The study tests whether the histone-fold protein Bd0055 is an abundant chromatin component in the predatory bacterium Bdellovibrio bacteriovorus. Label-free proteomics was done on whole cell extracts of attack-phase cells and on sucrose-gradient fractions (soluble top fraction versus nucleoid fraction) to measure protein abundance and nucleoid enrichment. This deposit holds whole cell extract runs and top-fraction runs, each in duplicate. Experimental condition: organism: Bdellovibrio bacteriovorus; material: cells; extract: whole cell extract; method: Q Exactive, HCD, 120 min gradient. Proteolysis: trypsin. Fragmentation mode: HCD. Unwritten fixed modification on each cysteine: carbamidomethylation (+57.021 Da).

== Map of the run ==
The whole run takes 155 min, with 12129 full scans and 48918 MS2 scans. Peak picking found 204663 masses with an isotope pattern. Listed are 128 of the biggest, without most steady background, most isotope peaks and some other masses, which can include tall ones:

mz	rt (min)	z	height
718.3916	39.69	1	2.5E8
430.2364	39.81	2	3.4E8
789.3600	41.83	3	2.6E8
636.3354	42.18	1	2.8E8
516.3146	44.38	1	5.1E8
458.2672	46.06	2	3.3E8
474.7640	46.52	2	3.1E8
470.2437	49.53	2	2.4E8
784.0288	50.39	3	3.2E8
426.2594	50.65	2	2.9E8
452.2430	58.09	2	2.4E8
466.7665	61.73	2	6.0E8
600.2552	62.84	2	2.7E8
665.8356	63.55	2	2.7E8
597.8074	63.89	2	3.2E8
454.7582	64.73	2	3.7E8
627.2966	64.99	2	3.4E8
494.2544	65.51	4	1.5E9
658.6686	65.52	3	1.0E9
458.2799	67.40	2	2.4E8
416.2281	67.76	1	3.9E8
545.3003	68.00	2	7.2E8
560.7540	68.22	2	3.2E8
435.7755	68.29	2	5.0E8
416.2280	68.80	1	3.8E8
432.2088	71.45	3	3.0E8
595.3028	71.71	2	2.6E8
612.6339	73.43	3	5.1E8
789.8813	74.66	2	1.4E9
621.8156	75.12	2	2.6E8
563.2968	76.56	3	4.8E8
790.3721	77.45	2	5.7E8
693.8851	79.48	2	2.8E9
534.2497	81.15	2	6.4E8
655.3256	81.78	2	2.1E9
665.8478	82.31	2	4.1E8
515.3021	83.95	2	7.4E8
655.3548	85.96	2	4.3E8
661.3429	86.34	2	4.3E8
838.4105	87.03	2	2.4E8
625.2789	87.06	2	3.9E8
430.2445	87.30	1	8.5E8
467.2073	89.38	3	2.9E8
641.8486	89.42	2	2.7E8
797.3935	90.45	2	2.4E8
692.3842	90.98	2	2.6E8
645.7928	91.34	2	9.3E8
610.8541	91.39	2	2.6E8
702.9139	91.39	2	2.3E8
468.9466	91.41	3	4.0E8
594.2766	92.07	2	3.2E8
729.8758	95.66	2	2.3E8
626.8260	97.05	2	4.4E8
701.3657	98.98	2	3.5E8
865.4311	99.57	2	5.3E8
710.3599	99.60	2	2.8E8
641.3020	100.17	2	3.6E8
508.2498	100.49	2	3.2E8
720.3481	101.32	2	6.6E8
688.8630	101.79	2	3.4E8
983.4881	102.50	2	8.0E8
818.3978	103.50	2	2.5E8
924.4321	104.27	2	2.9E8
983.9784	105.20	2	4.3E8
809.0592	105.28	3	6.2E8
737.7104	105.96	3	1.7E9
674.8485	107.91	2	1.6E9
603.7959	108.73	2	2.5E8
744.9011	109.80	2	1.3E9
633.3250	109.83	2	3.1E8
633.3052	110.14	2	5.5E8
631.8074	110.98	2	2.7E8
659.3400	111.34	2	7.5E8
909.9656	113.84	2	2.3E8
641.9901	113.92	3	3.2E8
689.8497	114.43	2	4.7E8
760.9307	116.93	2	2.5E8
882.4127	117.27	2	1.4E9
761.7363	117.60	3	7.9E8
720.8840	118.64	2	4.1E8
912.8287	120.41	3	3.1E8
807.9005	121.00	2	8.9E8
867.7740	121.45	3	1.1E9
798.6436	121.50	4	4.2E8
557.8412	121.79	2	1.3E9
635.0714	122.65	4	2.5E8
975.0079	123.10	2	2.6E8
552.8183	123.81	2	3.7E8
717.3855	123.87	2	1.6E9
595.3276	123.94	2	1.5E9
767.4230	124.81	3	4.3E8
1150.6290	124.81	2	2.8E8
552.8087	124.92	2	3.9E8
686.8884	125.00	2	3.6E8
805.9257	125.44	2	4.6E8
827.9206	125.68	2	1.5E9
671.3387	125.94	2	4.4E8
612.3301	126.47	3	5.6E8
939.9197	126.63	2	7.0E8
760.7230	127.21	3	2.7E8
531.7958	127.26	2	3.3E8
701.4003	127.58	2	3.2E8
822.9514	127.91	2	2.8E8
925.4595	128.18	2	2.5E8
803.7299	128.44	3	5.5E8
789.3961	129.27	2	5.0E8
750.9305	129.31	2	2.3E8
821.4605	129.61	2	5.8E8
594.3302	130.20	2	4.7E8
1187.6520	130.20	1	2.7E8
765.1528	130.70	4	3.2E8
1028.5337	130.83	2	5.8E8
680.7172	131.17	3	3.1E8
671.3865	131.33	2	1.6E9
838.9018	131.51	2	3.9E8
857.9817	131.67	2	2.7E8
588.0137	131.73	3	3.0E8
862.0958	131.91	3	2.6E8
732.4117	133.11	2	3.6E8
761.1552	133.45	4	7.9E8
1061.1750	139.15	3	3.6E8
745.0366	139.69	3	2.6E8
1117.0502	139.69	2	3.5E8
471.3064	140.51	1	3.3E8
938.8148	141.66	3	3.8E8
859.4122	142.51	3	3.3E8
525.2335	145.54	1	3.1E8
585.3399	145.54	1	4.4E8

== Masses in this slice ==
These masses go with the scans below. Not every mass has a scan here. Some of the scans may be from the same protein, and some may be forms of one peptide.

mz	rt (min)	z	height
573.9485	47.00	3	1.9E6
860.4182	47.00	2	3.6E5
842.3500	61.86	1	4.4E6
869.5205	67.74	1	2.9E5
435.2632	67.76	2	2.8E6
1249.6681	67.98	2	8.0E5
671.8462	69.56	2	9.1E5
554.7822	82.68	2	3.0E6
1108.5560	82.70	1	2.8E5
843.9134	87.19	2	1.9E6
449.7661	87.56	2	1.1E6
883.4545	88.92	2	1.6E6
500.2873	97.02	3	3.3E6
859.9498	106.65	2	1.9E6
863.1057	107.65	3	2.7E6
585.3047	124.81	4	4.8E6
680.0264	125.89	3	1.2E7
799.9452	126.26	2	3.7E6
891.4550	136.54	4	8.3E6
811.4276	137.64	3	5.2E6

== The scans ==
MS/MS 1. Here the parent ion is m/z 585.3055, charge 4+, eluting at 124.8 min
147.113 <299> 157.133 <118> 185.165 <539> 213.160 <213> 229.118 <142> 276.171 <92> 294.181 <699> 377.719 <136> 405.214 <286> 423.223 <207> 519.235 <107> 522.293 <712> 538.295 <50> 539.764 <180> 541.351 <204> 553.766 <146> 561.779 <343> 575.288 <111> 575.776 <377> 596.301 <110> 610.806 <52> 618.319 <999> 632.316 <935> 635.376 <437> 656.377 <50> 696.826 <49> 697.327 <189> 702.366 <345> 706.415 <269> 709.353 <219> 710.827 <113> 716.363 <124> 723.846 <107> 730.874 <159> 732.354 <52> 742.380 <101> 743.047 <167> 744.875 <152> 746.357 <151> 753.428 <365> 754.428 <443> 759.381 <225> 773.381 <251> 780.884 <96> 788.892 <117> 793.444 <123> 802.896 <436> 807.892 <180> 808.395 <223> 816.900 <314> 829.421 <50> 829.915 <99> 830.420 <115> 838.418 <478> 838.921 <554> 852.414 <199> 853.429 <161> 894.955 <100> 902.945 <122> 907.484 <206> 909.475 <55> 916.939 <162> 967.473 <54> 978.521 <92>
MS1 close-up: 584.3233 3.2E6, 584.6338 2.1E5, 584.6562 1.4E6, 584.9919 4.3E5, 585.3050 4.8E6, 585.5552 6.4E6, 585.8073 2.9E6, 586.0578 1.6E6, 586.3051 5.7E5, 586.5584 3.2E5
Fragment assignments: none
ID: unknown

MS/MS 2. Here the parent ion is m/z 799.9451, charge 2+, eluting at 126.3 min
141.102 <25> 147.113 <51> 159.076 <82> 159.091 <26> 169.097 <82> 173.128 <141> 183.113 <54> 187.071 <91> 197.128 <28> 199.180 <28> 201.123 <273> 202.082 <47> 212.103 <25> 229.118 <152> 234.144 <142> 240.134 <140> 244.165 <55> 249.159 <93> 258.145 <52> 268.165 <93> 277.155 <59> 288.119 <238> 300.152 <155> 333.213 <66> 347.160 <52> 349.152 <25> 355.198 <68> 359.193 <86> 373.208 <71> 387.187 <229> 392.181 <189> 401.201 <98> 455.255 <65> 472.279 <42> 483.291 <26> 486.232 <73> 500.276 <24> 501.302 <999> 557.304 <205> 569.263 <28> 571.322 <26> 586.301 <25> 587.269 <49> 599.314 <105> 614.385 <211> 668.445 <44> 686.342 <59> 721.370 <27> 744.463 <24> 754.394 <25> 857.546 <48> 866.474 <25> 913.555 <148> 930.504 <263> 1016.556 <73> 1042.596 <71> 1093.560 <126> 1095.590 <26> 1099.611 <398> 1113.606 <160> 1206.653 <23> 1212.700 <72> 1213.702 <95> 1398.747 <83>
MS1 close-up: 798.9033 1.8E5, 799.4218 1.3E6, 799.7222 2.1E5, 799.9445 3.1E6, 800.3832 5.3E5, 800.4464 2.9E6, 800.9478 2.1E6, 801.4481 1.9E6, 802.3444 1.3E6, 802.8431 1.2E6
Fragment assignments: 501.302 [y5], 1099.611 [y10], 201.123 [b2], 288.119 [internal TGE], 387.187 [b4], 614.385 [y6], 913.555 [y8], 234.144 [y2], 173.128 [a2], 240.134 [b3-H2O], 401.201 [internal TGEI], 1213.702 [y11 iso1], 268.165 [internal PAV], 187.071 [internal GE], 359.193 [a4], 1398.747 [y13], 169.097 [internal PA], 159.076 [internal TG], 486.232 [internal GEIW], 1212.700 [y11], 1042.596 [y9], 355.198 [internal PAVS], 333.213 [y3], 686.342 [b7], 183.113 [b2-H2O], 258.145 [b3], 147.113 [y1], 472.279 [a5], 159.091 [immonium W], 483.291 [y5-H2O], 141.102 [internal PA-CO], 500.276 [b5]
ID: VTGEIGEIWLPAVSK (almost certain)
From: Chemotaxis protein (Bd0121, Q6MRG4)
Apparently also in the isolation window: DIYLYPNVQFTPK, charge 2, m/z 799.42; its peaks: 229.118 [b2], 244.165 [y2], 392.181 [b3], 930.504 [y8], 1093.560 [y9], 1206.653 [y10]

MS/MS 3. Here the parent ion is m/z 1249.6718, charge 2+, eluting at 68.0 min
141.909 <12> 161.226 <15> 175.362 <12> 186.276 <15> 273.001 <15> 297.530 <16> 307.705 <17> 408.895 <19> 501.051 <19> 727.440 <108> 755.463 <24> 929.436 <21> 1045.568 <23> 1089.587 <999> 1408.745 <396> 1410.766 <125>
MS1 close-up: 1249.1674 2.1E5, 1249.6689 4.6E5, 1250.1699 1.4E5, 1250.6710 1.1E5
Fragment assignments: none
ID: unidentified

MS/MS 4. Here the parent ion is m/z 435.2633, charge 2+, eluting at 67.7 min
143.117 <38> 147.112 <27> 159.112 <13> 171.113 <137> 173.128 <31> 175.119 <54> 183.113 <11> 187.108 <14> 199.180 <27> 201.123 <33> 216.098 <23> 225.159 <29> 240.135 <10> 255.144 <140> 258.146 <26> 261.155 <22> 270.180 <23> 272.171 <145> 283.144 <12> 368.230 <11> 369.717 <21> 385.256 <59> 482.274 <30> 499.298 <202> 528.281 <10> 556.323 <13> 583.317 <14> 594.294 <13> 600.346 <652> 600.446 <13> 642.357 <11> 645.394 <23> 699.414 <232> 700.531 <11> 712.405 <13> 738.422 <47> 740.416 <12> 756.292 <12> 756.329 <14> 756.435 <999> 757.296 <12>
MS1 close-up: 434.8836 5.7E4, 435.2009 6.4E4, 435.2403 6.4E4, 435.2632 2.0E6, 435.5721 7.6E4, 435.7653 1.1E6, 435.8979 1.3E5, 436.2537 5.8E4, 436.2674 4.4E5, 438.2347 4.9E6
Fragment assignments: 756.435 [y7], 600.346 [y5], 699.414 [y6], 499.298 [y4], 272.171 [y2], 255.144 [y2-NH3], 171.113 [b2], 385.256 [y3], 175.119 [y1], 738.422 [y7-H2O], 143.117 [a2], 201.123 [internal VT], 173.128 [internal VT-CO], 482.274 [y4-NH3], 258.146 [internal GVT], 270.180 [b3], 216.098 [internal TN], 369.717 [y7-H2O 2+], 583.317 [y5-NH3], 183.113 [internal VT-H2O], 368.230 [y3-NH3], 240.135 [internal GVT-H2O]
ID: IGVTNLPR (almost certain)
From: Isoleucine--tRNA ligase (ileS, Q6MKX0)

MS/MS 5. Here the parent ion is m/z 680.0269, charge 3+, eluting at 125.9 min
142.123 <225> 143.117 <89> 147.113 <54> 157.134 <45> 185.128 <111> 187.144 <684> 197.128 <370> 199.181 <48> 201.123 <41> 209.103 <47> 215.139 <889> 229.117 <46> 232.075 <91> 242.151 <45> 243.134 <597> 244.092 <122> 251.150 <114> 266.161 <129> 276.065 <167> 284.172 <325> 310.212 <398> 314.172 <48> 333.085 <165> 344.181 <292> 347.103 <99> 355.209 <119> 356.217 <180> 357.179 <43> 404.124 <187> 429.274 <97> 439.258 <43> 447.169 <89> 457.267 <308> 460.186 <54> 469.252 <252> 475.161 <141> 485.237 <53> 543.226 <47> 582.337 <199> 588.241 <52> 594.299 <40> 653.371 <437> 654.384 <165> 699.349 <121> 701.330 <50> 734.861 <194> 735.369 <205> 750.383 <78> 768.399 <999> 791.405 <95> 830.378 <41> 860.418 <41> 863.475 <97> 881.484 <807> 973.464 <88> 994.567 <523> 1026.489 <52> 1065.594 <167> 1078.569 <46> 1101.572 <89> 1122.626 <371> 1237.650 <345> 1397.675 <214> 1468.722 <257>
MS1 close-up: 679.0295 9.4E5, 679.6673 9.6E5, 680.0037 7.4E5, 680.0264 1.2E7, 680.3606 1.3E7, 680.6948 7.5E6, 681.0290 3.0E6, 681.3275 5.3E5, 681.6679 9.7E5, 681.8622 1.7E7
Fragment assignments: 768.399 [y7], 215.139 [b2], 881.484 [y8], 187.144 [a2], 243.134 [internal LE], 994.567 [y9], 653.371 [y6], 310.212 [b3-H2O], 1122.626 [y11], 197.128 [b2-H2O], 1237.650 [y12], 284.172 [y2], 457.267 [b4], 344.181 [internal TLE], 1468.722 [y14], 469.252 [y4], 1397.675 [y13], 735.369 [y14 2+ iso1], 582.337 [y5], 734.861 [y14 2+], 404.124 [internal ACDG], 356.217 [internal LEI], 1065.594 [y10], 276.065 [internal CD], 333.085 [internal CDG], 266.161 [y2-H2O], 244.092 [internal DGA], 699.349 [y13 2+], 355.209 [y3], 185.128 [internal IA], 347.103 [internal ACD], 429.274 [a4], 863.475 [y8-H2O], 791.405 [y15 2+], 232.075 [internal AC], 973.464 [b9], 750.383 [y7-H2O], 147.113 [y1], 460.186 [internal IACD], 1026.489 [b10-H2O], 314.172 [internal EIA], 209.103 [internal AH], 229.117 [internal LD], 157.134 [internal IA-CO], 242.151 [internal GAL], 439.258 [b4-H2O], 357.179 [internal DGAL], 201.123 [internal LD-CO]
ID: ITLEIACDGALLDALNAHK (almost certain)
From: Isoleucine--tRNA ligase (ileS, Q6MKX0)

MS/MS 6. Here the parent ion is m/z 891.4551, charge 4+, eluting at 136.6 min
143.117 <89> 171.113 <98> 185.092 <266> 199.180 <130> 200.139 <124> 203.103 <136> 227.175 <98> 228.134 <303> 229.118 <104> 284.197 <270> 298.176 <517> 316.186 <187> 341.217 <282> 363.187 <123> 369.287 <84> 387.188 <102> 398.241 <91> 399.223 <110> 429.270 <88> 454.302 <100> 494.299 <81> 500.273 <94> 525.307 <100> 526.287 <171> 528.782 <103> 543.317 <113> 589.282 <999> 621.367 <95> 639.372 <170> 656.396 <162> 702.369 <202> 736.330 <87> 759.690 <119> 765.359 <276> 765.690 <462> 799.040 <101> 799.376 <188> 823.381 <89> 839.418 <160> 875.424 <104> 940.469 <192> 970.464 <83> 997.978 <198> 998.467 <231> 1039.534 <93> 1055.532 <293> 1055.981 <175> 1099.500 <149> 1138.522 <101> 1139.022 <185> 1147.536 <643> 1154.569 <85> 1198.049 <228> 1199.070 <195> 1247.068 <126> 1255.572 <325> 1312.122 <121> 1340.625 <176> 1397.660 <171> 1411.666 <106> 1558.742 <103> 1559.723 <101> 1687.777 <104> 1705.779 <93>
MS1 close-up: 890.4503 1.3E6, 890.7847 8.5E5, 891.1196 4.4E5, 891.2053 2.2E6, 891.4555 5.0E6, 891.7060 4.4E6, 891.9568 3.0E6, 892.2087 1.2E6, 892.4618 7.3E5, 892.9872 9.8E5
Fragment assignments: none
ID: unknown

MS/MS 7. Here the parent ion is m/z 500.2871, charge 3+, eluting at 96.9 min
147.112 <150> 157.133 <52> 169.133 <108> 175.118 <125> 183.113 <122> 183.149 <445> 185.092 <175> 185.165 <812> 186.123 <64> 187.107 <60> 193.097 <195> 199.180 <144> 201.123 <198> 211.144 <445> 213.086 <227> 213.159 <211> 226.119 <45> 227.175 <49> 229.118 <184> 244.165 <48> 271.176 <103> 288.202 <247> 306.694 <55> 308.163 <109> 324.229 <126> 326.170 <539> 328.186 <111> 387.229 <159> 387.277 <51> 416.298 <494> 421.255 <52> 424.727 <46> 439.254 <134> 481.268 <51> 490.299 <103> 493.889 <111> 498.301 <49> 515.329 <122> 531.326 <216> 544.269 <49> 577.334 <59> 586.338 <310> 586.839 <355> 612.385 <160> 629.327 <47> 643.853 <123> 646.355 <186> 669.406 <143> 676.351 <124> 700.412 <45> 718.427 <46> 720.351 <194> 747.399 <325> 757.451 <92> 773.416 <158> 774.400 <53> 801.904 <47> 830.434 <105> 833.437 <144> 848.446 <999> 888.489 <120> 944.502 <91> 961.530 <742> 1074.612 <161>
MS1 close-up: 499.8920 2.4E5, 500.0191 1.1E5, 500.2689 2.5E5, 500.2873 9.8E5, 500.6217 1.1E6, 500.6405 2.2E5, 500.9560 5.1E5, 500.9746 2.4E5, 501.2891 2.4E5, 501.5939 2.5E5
Fragment assignments: 848.446 [y7], 185.165 [a2], 961.530 [y8], 326.170 [internal LDP], 416.298 [y3], 211.144 [internal PL], 183.149 [internal PL-CO], 586.839 [y10 2+ iso1], 747.399 [y6], 586.338 [y10 2+], 213.086 [internal DP], 531.326 [y4], 213.159 [b2], 201.123 [internal LD-CO], 646.355 [y5], 229.118 [internal LD], 185.092 [internal DP-CO], 1074.612 [y9], 147.112 [y1], 199.180 [internal LL-CO], 439.254 [internal LDPL], 324.229 [internal PLL], 643.853 [y11 2+], 328.186 [b3], 830.434 [y7-H2O], 944.502 [y8-NH3], 577.334 [y10-H2O 2+], 481.268 [y8 2+], 227.175 [internal LL], 629.327 [y5-NH3], 424.727 [y7 2+]
ID: VLDPLLTTDDLRK (almost certain)
From: Chemotaxis protein (Bd0121, Q6MRG4)

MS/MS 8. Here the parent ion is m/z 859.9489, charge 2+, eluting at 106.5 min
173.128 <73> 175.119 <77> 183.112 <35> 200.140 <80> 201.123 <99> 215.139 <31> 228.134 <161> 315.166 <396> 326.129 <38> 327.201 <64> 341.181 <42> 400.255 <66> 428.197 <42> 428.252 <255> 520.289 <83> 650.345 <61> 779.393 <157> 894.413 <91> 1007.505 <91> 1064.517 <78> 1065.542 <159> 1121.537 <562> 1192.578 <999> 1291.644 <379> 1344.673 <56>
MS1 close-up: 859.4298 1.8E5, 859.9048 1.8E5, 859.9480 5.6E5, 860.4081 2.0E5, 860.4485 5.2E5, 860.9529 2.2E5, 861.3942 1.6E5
Fragment assignments: 1192.578 [y12], 1121.537 [y11], 315.166 [b3], 1291.644 [y13], 428.252 [b4], 228.134 [internal LN], 779.393 [y7], 201.123 [b2], 1007.505 [y9], 894.413 [y8], 200.140 [internal LN-CO], 1064.517 [y10], 175.119 [y1], 173.128 [a2], 400.255 [a4], 327.201 [internal NLV], 650.345 [y6], 183.112 [b2-H2O], 215.139 [internal TI]
ID: SLNLVAGGLDESSSTIR (almost certain)
From: Chemotaxis protein (Bd0121, Q6MRG4)

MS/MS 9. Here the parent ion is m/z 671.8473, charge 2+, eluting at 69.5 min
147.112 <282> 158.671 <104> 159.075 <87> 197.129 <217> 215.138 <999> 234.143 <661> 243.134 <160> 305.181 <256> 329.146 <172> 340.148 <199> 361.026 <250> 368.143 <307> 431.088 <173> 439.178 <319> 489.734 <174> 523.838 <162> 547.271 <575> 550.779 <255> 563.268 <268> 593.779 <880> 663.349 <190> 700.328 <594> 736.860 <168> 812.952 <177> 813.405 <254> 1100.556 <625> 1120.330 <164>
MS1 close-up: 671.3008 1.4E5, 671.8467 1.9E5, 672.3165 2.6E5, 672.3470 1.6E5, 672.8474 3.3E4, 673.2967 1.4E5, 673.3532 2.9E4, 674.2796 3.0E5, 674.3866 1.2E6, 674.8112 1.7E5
Fragment assignments: 215.138 [a2], 1100.556 [y10], 700.328 [y6], 147.112 [y1], 563.268 [y5], 550.779 [y10 2+], 813.405 [y7], 243.134 [b2]
ID: EISSLIHEASEK (highly likely)
From: Chemotaxis protein (Bd0121, Q6MRG4)

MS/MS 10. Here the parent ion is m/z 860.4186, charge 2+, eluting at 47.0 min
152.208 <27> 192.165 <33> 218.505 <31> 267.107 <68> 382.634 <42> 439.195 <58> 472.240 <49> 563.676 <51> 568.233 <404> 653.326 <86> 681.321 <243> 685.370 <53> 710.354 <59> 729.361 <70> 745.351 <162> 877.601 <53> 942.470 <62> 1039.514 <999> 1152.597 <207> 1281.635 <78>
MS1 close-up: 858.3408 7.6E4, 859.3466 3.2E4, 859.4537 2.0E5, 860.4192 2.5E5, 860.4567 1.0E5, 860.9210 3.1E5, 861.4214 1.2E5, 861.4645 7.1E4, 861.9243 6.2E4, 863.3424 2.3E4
Fragment assignments: 1039.514 [y10], 568.233 [b5], 681.321 [b6], 1152.597 [y11], 653.326 [a6], 1281.635 [y12], 267.107 [internal EH], 942.470 [y9], 439.195 [b4]
ID: ATEHEIPAEQPGTSPR (highly likely)
From: Putative sulfatase (Bd2884, Q6MJ97)

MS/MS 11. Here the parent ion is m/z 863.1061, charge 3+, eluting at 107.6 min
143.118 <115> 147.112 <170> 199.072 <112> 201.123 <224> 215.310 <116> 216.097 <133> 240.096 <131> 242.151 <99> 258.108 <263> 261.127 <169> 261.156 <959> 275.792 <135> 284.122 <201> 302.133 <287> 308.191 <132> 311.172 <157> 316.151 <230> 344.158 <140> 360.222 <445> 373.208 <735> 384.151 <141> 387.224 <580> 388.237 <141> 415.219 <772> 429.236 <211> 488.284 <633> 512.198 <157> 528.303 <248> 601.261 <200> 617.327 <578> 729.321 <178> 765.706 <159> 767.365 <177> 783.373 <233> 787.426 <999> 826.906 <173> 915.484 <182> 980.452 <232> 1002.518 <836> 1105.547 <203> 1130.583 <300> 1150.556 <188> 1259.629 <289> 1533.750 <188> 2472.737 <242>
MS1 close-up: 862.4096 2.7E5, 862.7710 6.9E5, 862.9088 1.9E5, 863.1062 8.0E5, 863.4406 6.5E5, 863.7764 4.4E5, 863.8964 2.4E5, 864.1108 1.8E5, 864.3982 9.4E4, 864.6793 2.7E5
Fragment assignments: 787.426 [y7], 261.156 [y2], 1002.518 [y9], 415.219 [b4], 488.284 [y4], 387.224 [a4], 617.327 [y5], 360.222 [y3], 1130.583 [y10], 1259.629 [y11], 302.133 [b3], 258.108 [internal QE], 528.303 [b5], 316.151 [internal SDL], 201.123 [internal TV], 429.236 [internal SDLI], 284.122 [b3-H2O], 915.484 [y8], 147.112 [y1], 344.158 [internal QSQ], 216.097 [internal SQ], 240.096 [internal QE-H2O], 242.151 [internal IQ]
ID: VSDLIQTVAQGSQEQSQGIEQVNK at M+1 (almost certain)
From: Chemotaxis protein (Bd0121, Q6MRG4)

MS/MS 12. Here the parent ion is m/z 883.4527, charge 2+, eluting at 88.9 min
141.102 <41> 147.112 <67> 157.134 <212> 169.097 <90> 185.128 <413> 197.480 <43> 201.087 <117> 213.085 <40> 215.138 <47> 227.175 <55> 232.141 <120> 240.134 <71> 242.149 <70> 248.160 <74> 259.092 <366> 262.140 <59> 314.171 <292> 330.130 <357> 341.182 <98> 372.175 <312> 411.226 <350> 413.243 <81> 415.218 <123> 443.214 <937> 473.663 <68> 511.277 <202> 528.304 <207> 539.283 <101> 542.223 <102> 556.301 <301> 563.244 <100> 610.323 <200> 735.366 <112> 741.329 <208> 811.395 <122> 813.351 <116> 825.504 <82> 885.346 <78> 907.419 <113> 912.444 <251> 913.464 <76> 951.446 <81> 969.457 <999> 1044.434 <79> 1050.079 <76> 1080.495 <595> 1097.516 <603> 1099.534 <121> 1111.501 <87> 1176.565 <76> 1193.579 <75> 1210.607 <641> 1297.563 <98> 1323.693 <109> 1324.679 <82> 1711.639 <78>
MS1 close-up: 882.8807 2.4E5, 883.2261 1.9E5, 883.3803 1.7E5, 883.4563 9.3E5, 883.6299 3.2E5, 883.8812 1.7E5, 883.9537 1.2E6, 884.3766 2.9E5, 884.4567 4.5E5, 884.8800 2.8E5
Fragment assignments: 969.457 [y9], 443.214 [b4], 1210.607 [y11], 1097.516 [y10], 1080.495 [y10-NH3], 185.128 [b2], 259.092 [internal EE], 330.130 [internal AEE], 411.226 [y3], 372.175 [internal EEI], 556.301 [b5], 314.171 [b3], 912.444 [y8], 157.134 [a2], 528.304 [a5], 610.323 [y5], 415.218 [a4], 811.395 [y7], 201.087 [internal AE], 1323.693 [y12], 539.283 [y4], 951.446 [y9-H2O], 1193.579 [y11-NH3], 248.160 [y2], 242.149 [internal LQ], 147.112 [y1], 227.175 [internal IL]
ID: LAEEILQGTSNAQYTK (almost certain)
From: Chemotaxis protein (Bd0121, Q6MRG4)

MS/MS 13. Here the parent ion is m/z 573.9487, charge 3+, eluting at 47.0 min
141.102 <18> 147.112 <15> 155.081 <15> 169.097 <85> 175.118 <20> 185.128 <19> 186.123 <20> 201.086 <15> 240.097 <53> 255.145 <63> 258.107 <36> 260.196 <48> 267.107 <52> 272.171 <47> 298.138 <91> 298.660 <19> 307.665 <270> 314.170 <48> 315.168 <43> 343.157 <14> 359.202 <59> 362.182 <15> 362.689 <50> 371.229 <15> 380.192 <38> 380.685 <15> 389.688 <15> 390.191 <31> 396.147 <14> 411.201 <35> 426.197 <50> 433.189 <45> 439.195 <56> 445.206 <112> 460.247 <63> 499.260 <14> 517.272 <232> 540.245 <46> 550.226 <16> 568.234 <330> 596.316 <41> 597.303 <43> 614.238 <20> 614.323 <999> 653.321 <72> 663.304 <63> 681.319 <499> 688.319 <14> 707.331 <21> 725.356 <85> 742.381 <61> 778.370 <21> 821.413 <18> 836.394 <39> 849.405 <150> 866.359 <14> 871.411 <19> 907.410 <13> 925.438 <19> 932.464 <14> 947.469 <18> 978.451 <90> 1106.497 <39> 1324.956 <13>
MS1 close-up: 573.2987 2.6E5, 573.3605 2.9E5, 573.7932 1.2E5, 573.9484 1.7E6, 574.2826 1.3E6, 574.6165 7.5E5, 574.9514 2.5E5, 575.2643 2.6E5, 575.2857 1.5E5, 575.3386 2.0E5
The same neutral mass as scan 10, at another charge and at about the same time. The peaks in common include that scan's b4, b5 and b6.
Fragment assignments: 614.323 [y6], 681.319 [b6], 568.234 [b5], 307.665 [y6 2+], 517.272 [y5], 849.405 [b8], 298.138 [internal PAE], 978.451 [b9], 725.356 [y7-NH3], 169.097 [internal PA], 653.321 [a6], 255.145 [y2-NH3], 460.247 [y4], 663.304 [b6-H2O], 742.381 [y7], 359.202 [y3], 439.195 [b4], 240.097 [internal EQ-H2O], 267.107 [internal EH], 362.689 [y7-H2O 2+], 426.197 [internal PAEQ], 272.171 [y2], 597.303 [y6-NH3], 596.316 [y6-H2O], 1106.497 [b10], 380.192 [internal HEI], 258.107 [internal EQ], 778.370 [b7], 175.118 [y1], 298.660 [y6-H2O 2+], 925.438 [y9-NH3], 141.102 [internal PA-CO], 821.413 [a8], 550.226 [b5-H2O], 201.086 [internal AE], 362.182 [internal HEI-H2O], 155.081 [b2-H2O], 380.685 [b7-H2O 2+], 389.688 [b7 2+], 343.157 [internal PGTS], 499.260 [y5-H2O], 396.147 [internal EHE]
ID: ATEHEIPAEQPGTSPR (almost certain)
From: Putative sulfatase (Bd2884, Q6MJ97)

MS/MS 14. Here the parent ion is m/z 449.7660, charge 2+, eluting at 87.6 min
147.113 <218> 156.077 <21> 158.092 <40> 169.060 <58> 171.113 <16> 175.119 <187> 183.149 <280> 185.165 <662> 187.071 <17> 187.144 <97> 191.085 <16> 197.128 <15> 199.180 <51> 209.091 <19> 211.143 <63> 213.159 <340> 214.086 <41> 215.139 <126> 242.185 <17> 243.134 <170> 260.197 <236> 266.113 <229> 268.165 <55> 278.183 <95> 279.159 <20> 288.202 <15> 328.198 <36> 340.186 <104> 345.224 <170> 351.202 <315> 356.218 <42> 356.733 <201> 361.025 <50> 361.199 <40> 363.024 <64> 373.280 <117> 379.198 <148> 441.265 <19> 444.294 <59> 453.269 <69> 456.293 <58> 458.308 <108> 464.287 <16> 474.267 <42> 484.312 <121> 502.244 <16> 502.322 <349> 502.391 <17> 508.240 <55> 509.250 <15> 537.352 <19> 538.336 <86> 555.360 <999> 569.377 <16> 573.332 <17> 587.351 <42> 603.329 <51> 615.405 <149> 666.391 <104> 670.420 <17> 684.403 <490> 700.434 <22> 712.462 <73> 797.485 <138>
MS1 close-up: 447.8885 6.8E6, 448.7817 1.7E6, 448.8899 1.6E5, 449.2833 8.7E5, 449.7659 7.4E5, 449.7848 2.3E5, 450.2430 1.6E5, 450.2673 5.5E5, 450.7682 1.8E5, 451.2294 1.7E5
Fragment assignments: 502.322 [y4], 260.197 [y2], 266.113 [b3-H2O], 147.113 [y1], 356.733 [y6 2+], 615.405 [y5], 379.198 [b4-H2O], 484.312 [y4-H2O], 373.280 [y3], 340.186 [internal PIE], 712.462 [y6], 453.269 [internal PIEI], 169.060 [b2-H2O], 508.240 [b5-H2O], 268.165 [internal GPI], 356.218 [internal IEI], 187.071 [b2], 242.185 [y2-H2O]
ID: EGPIEILK (almost certain)
From: Putative sulfatase (Bd2884, Q6MJ97)

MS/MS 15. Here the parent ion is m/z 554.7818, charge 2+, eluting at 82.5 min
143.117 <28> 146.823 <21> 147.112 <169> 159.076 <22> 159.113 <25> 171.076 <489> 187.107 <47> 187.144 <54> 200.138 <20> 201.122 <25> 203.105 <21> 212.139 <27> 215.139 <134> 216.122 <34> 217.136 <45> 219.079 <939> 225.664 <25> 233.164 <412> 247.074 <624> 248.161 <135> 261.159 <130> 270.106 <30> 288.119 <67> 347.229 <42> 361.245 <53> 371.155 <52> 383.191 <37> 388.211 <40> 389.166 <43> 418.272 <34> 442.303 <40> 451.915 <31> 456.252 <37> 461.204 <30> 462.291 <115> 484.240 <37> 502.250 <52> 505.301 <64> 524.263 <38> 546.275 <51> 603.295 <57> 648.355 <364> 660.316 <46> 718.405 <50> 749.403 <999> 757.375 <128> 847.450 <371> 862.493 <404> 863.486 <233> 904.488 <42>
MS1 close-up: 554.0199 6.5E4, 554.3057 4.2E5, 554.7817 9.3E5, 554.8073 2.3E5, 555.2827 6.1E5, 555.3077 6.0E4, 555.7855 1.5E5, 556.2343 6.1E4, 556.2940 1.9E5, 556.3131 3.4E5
Fragment assignments: 749.403 [y7], 219.079 [a2], 247.074 [b2], 862.493 [y8], 648.355 [y6], 147.112 [y1], 248.161 [y2], 215.139 [internal IT], 462.291 [y4], 288.119 [internal TGE], 187.144 [internal IT-CO], 361.245 [y3], 546.275 [p-NH3 2+], 389.166 [internal TGET], 461.204 [b4], 270.106 [internal TGE-H2O], 159.076 [internal TG]
ID: DMITGETLTK (almost certain)
From: Isoleucine--tRNA ligase (ileS, Q6MKX0)

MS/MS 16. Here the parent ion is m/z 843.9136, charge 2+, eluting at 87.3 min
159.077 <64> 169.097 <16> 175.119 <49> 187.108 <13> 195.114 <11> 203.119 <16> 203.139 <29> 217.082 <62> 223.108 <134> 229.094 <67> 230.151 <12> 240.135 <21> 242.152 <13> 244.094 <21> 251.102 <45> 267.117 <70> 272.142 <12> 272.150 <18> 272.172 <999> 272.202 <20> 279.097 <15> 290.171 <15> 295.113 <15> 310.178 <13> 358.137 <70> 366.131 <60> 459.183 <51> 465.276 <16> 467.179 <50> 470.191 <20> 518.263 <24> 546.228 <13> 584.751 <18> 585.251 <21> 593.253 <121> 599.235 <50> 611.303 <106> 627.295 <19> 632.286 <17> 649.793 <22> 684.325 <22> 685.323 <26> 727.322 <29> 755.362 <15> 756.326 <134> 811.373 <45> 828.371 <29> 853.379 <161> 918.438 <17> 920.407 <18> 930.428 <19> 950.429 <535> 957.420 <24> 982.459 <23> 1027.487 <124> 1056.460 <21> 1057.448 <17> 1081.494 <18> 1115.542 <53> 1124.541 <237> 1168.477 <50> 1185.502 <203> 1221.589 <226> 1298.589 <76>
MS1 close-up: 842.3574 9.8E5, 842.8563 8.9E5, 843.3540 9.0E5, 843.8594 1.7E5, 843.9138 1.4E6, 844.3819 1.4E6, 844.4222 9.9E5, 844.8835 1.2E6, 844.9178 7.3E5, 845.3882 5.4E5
Fragment assignments: 1185.502 [b10], 593.253 [b10 2+], 1298.589 [b11], 358.137 [b3], 229.094 [b2], 459.183 [b4], 1168.477 [b10-NH3], 203.139 [y2], 649.793 [b11 2+], 684.325 [b6], 1056.460 [b9], 290.171 [y3]
ID: NNETKPENEEIVSAI (almost certain)
From: Chemotaxis protein (Bd0121, Q6MRG4)

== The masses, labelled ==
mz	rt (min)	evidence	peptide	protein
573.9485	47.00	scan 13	ATEHEIPAEQPGTSPR	Putative sulfatase (Q6MJ97)
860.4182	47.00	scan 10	ATEHEIPAEQPGTSPR	Putative sulfatase (Q6MJ97)
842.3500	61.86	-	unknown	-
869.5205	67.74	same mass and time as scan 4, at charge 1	IGVTNLPR	ileS
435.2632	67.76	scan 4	IGVTNLPR	ileS
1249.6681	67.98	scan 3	unknown	-
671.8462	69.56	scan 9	EISSLIHEASEK	Chemotaxis protein (Q6MRG4)
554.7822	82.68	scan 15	DMITGETLTK	ileS
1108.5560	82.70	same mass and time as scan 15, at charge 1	DMITGETLTK	ileS
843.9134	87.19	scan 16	NNETKPENEEIVSAI	Chemotaxis protein (Q6MRG4)
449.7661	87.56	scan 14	EGPIEILK	Putative sulfatase (Q6MJ97)
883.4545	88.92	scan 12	LAEEILQGTSNAQYTK	Chemotaxis protein (Q6MRG4)
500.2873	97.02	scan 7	VLDPLLTTDDLRK	Chemotaxis protein (Q6MRG4)
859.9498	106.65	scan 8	SLNLVAGGLDESSSTIR	Chemotaxis protein (Q6MRG4)
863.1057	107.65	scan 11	VSDLIQTVAQGSQEQSQGIEQVNK at M+1	Chemotaxis protein (Q6MRG4)
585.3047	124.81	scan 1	unknown	-
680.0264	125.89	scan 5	ITLEIACDGALLDALNAHK	ileS
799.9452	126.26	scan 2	VTGEIGEIWLPAVSK	Chemotaxis protein (Q6MRG4)
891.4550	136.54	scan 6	unknown	-
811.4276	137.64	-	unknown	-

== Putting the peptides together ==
- Scans 2, 7, 8, 9, 11, 12 and 16: 7 peptides of Chemotaxis protein (Bd0121, Q6MRG4). These scans cover residues 38-52, 99-111, 141-156, 215-231, 369-380, 405-428 and 481-495 of its 495 residues.
- Scans 4, 5 and 15: 3 peptides of Isoleucine--tRNA ligase (ileS, Q6MKX0). These scans cover residues 993-1021 and 1049-1056 of its 1056 residues.
- Scans 10, 13 and 14: 2 peptides of Putative sulfatase (Bd2884, Q6MJ97). These scans cover residues 458-465 and 606-621 of its 650 residues.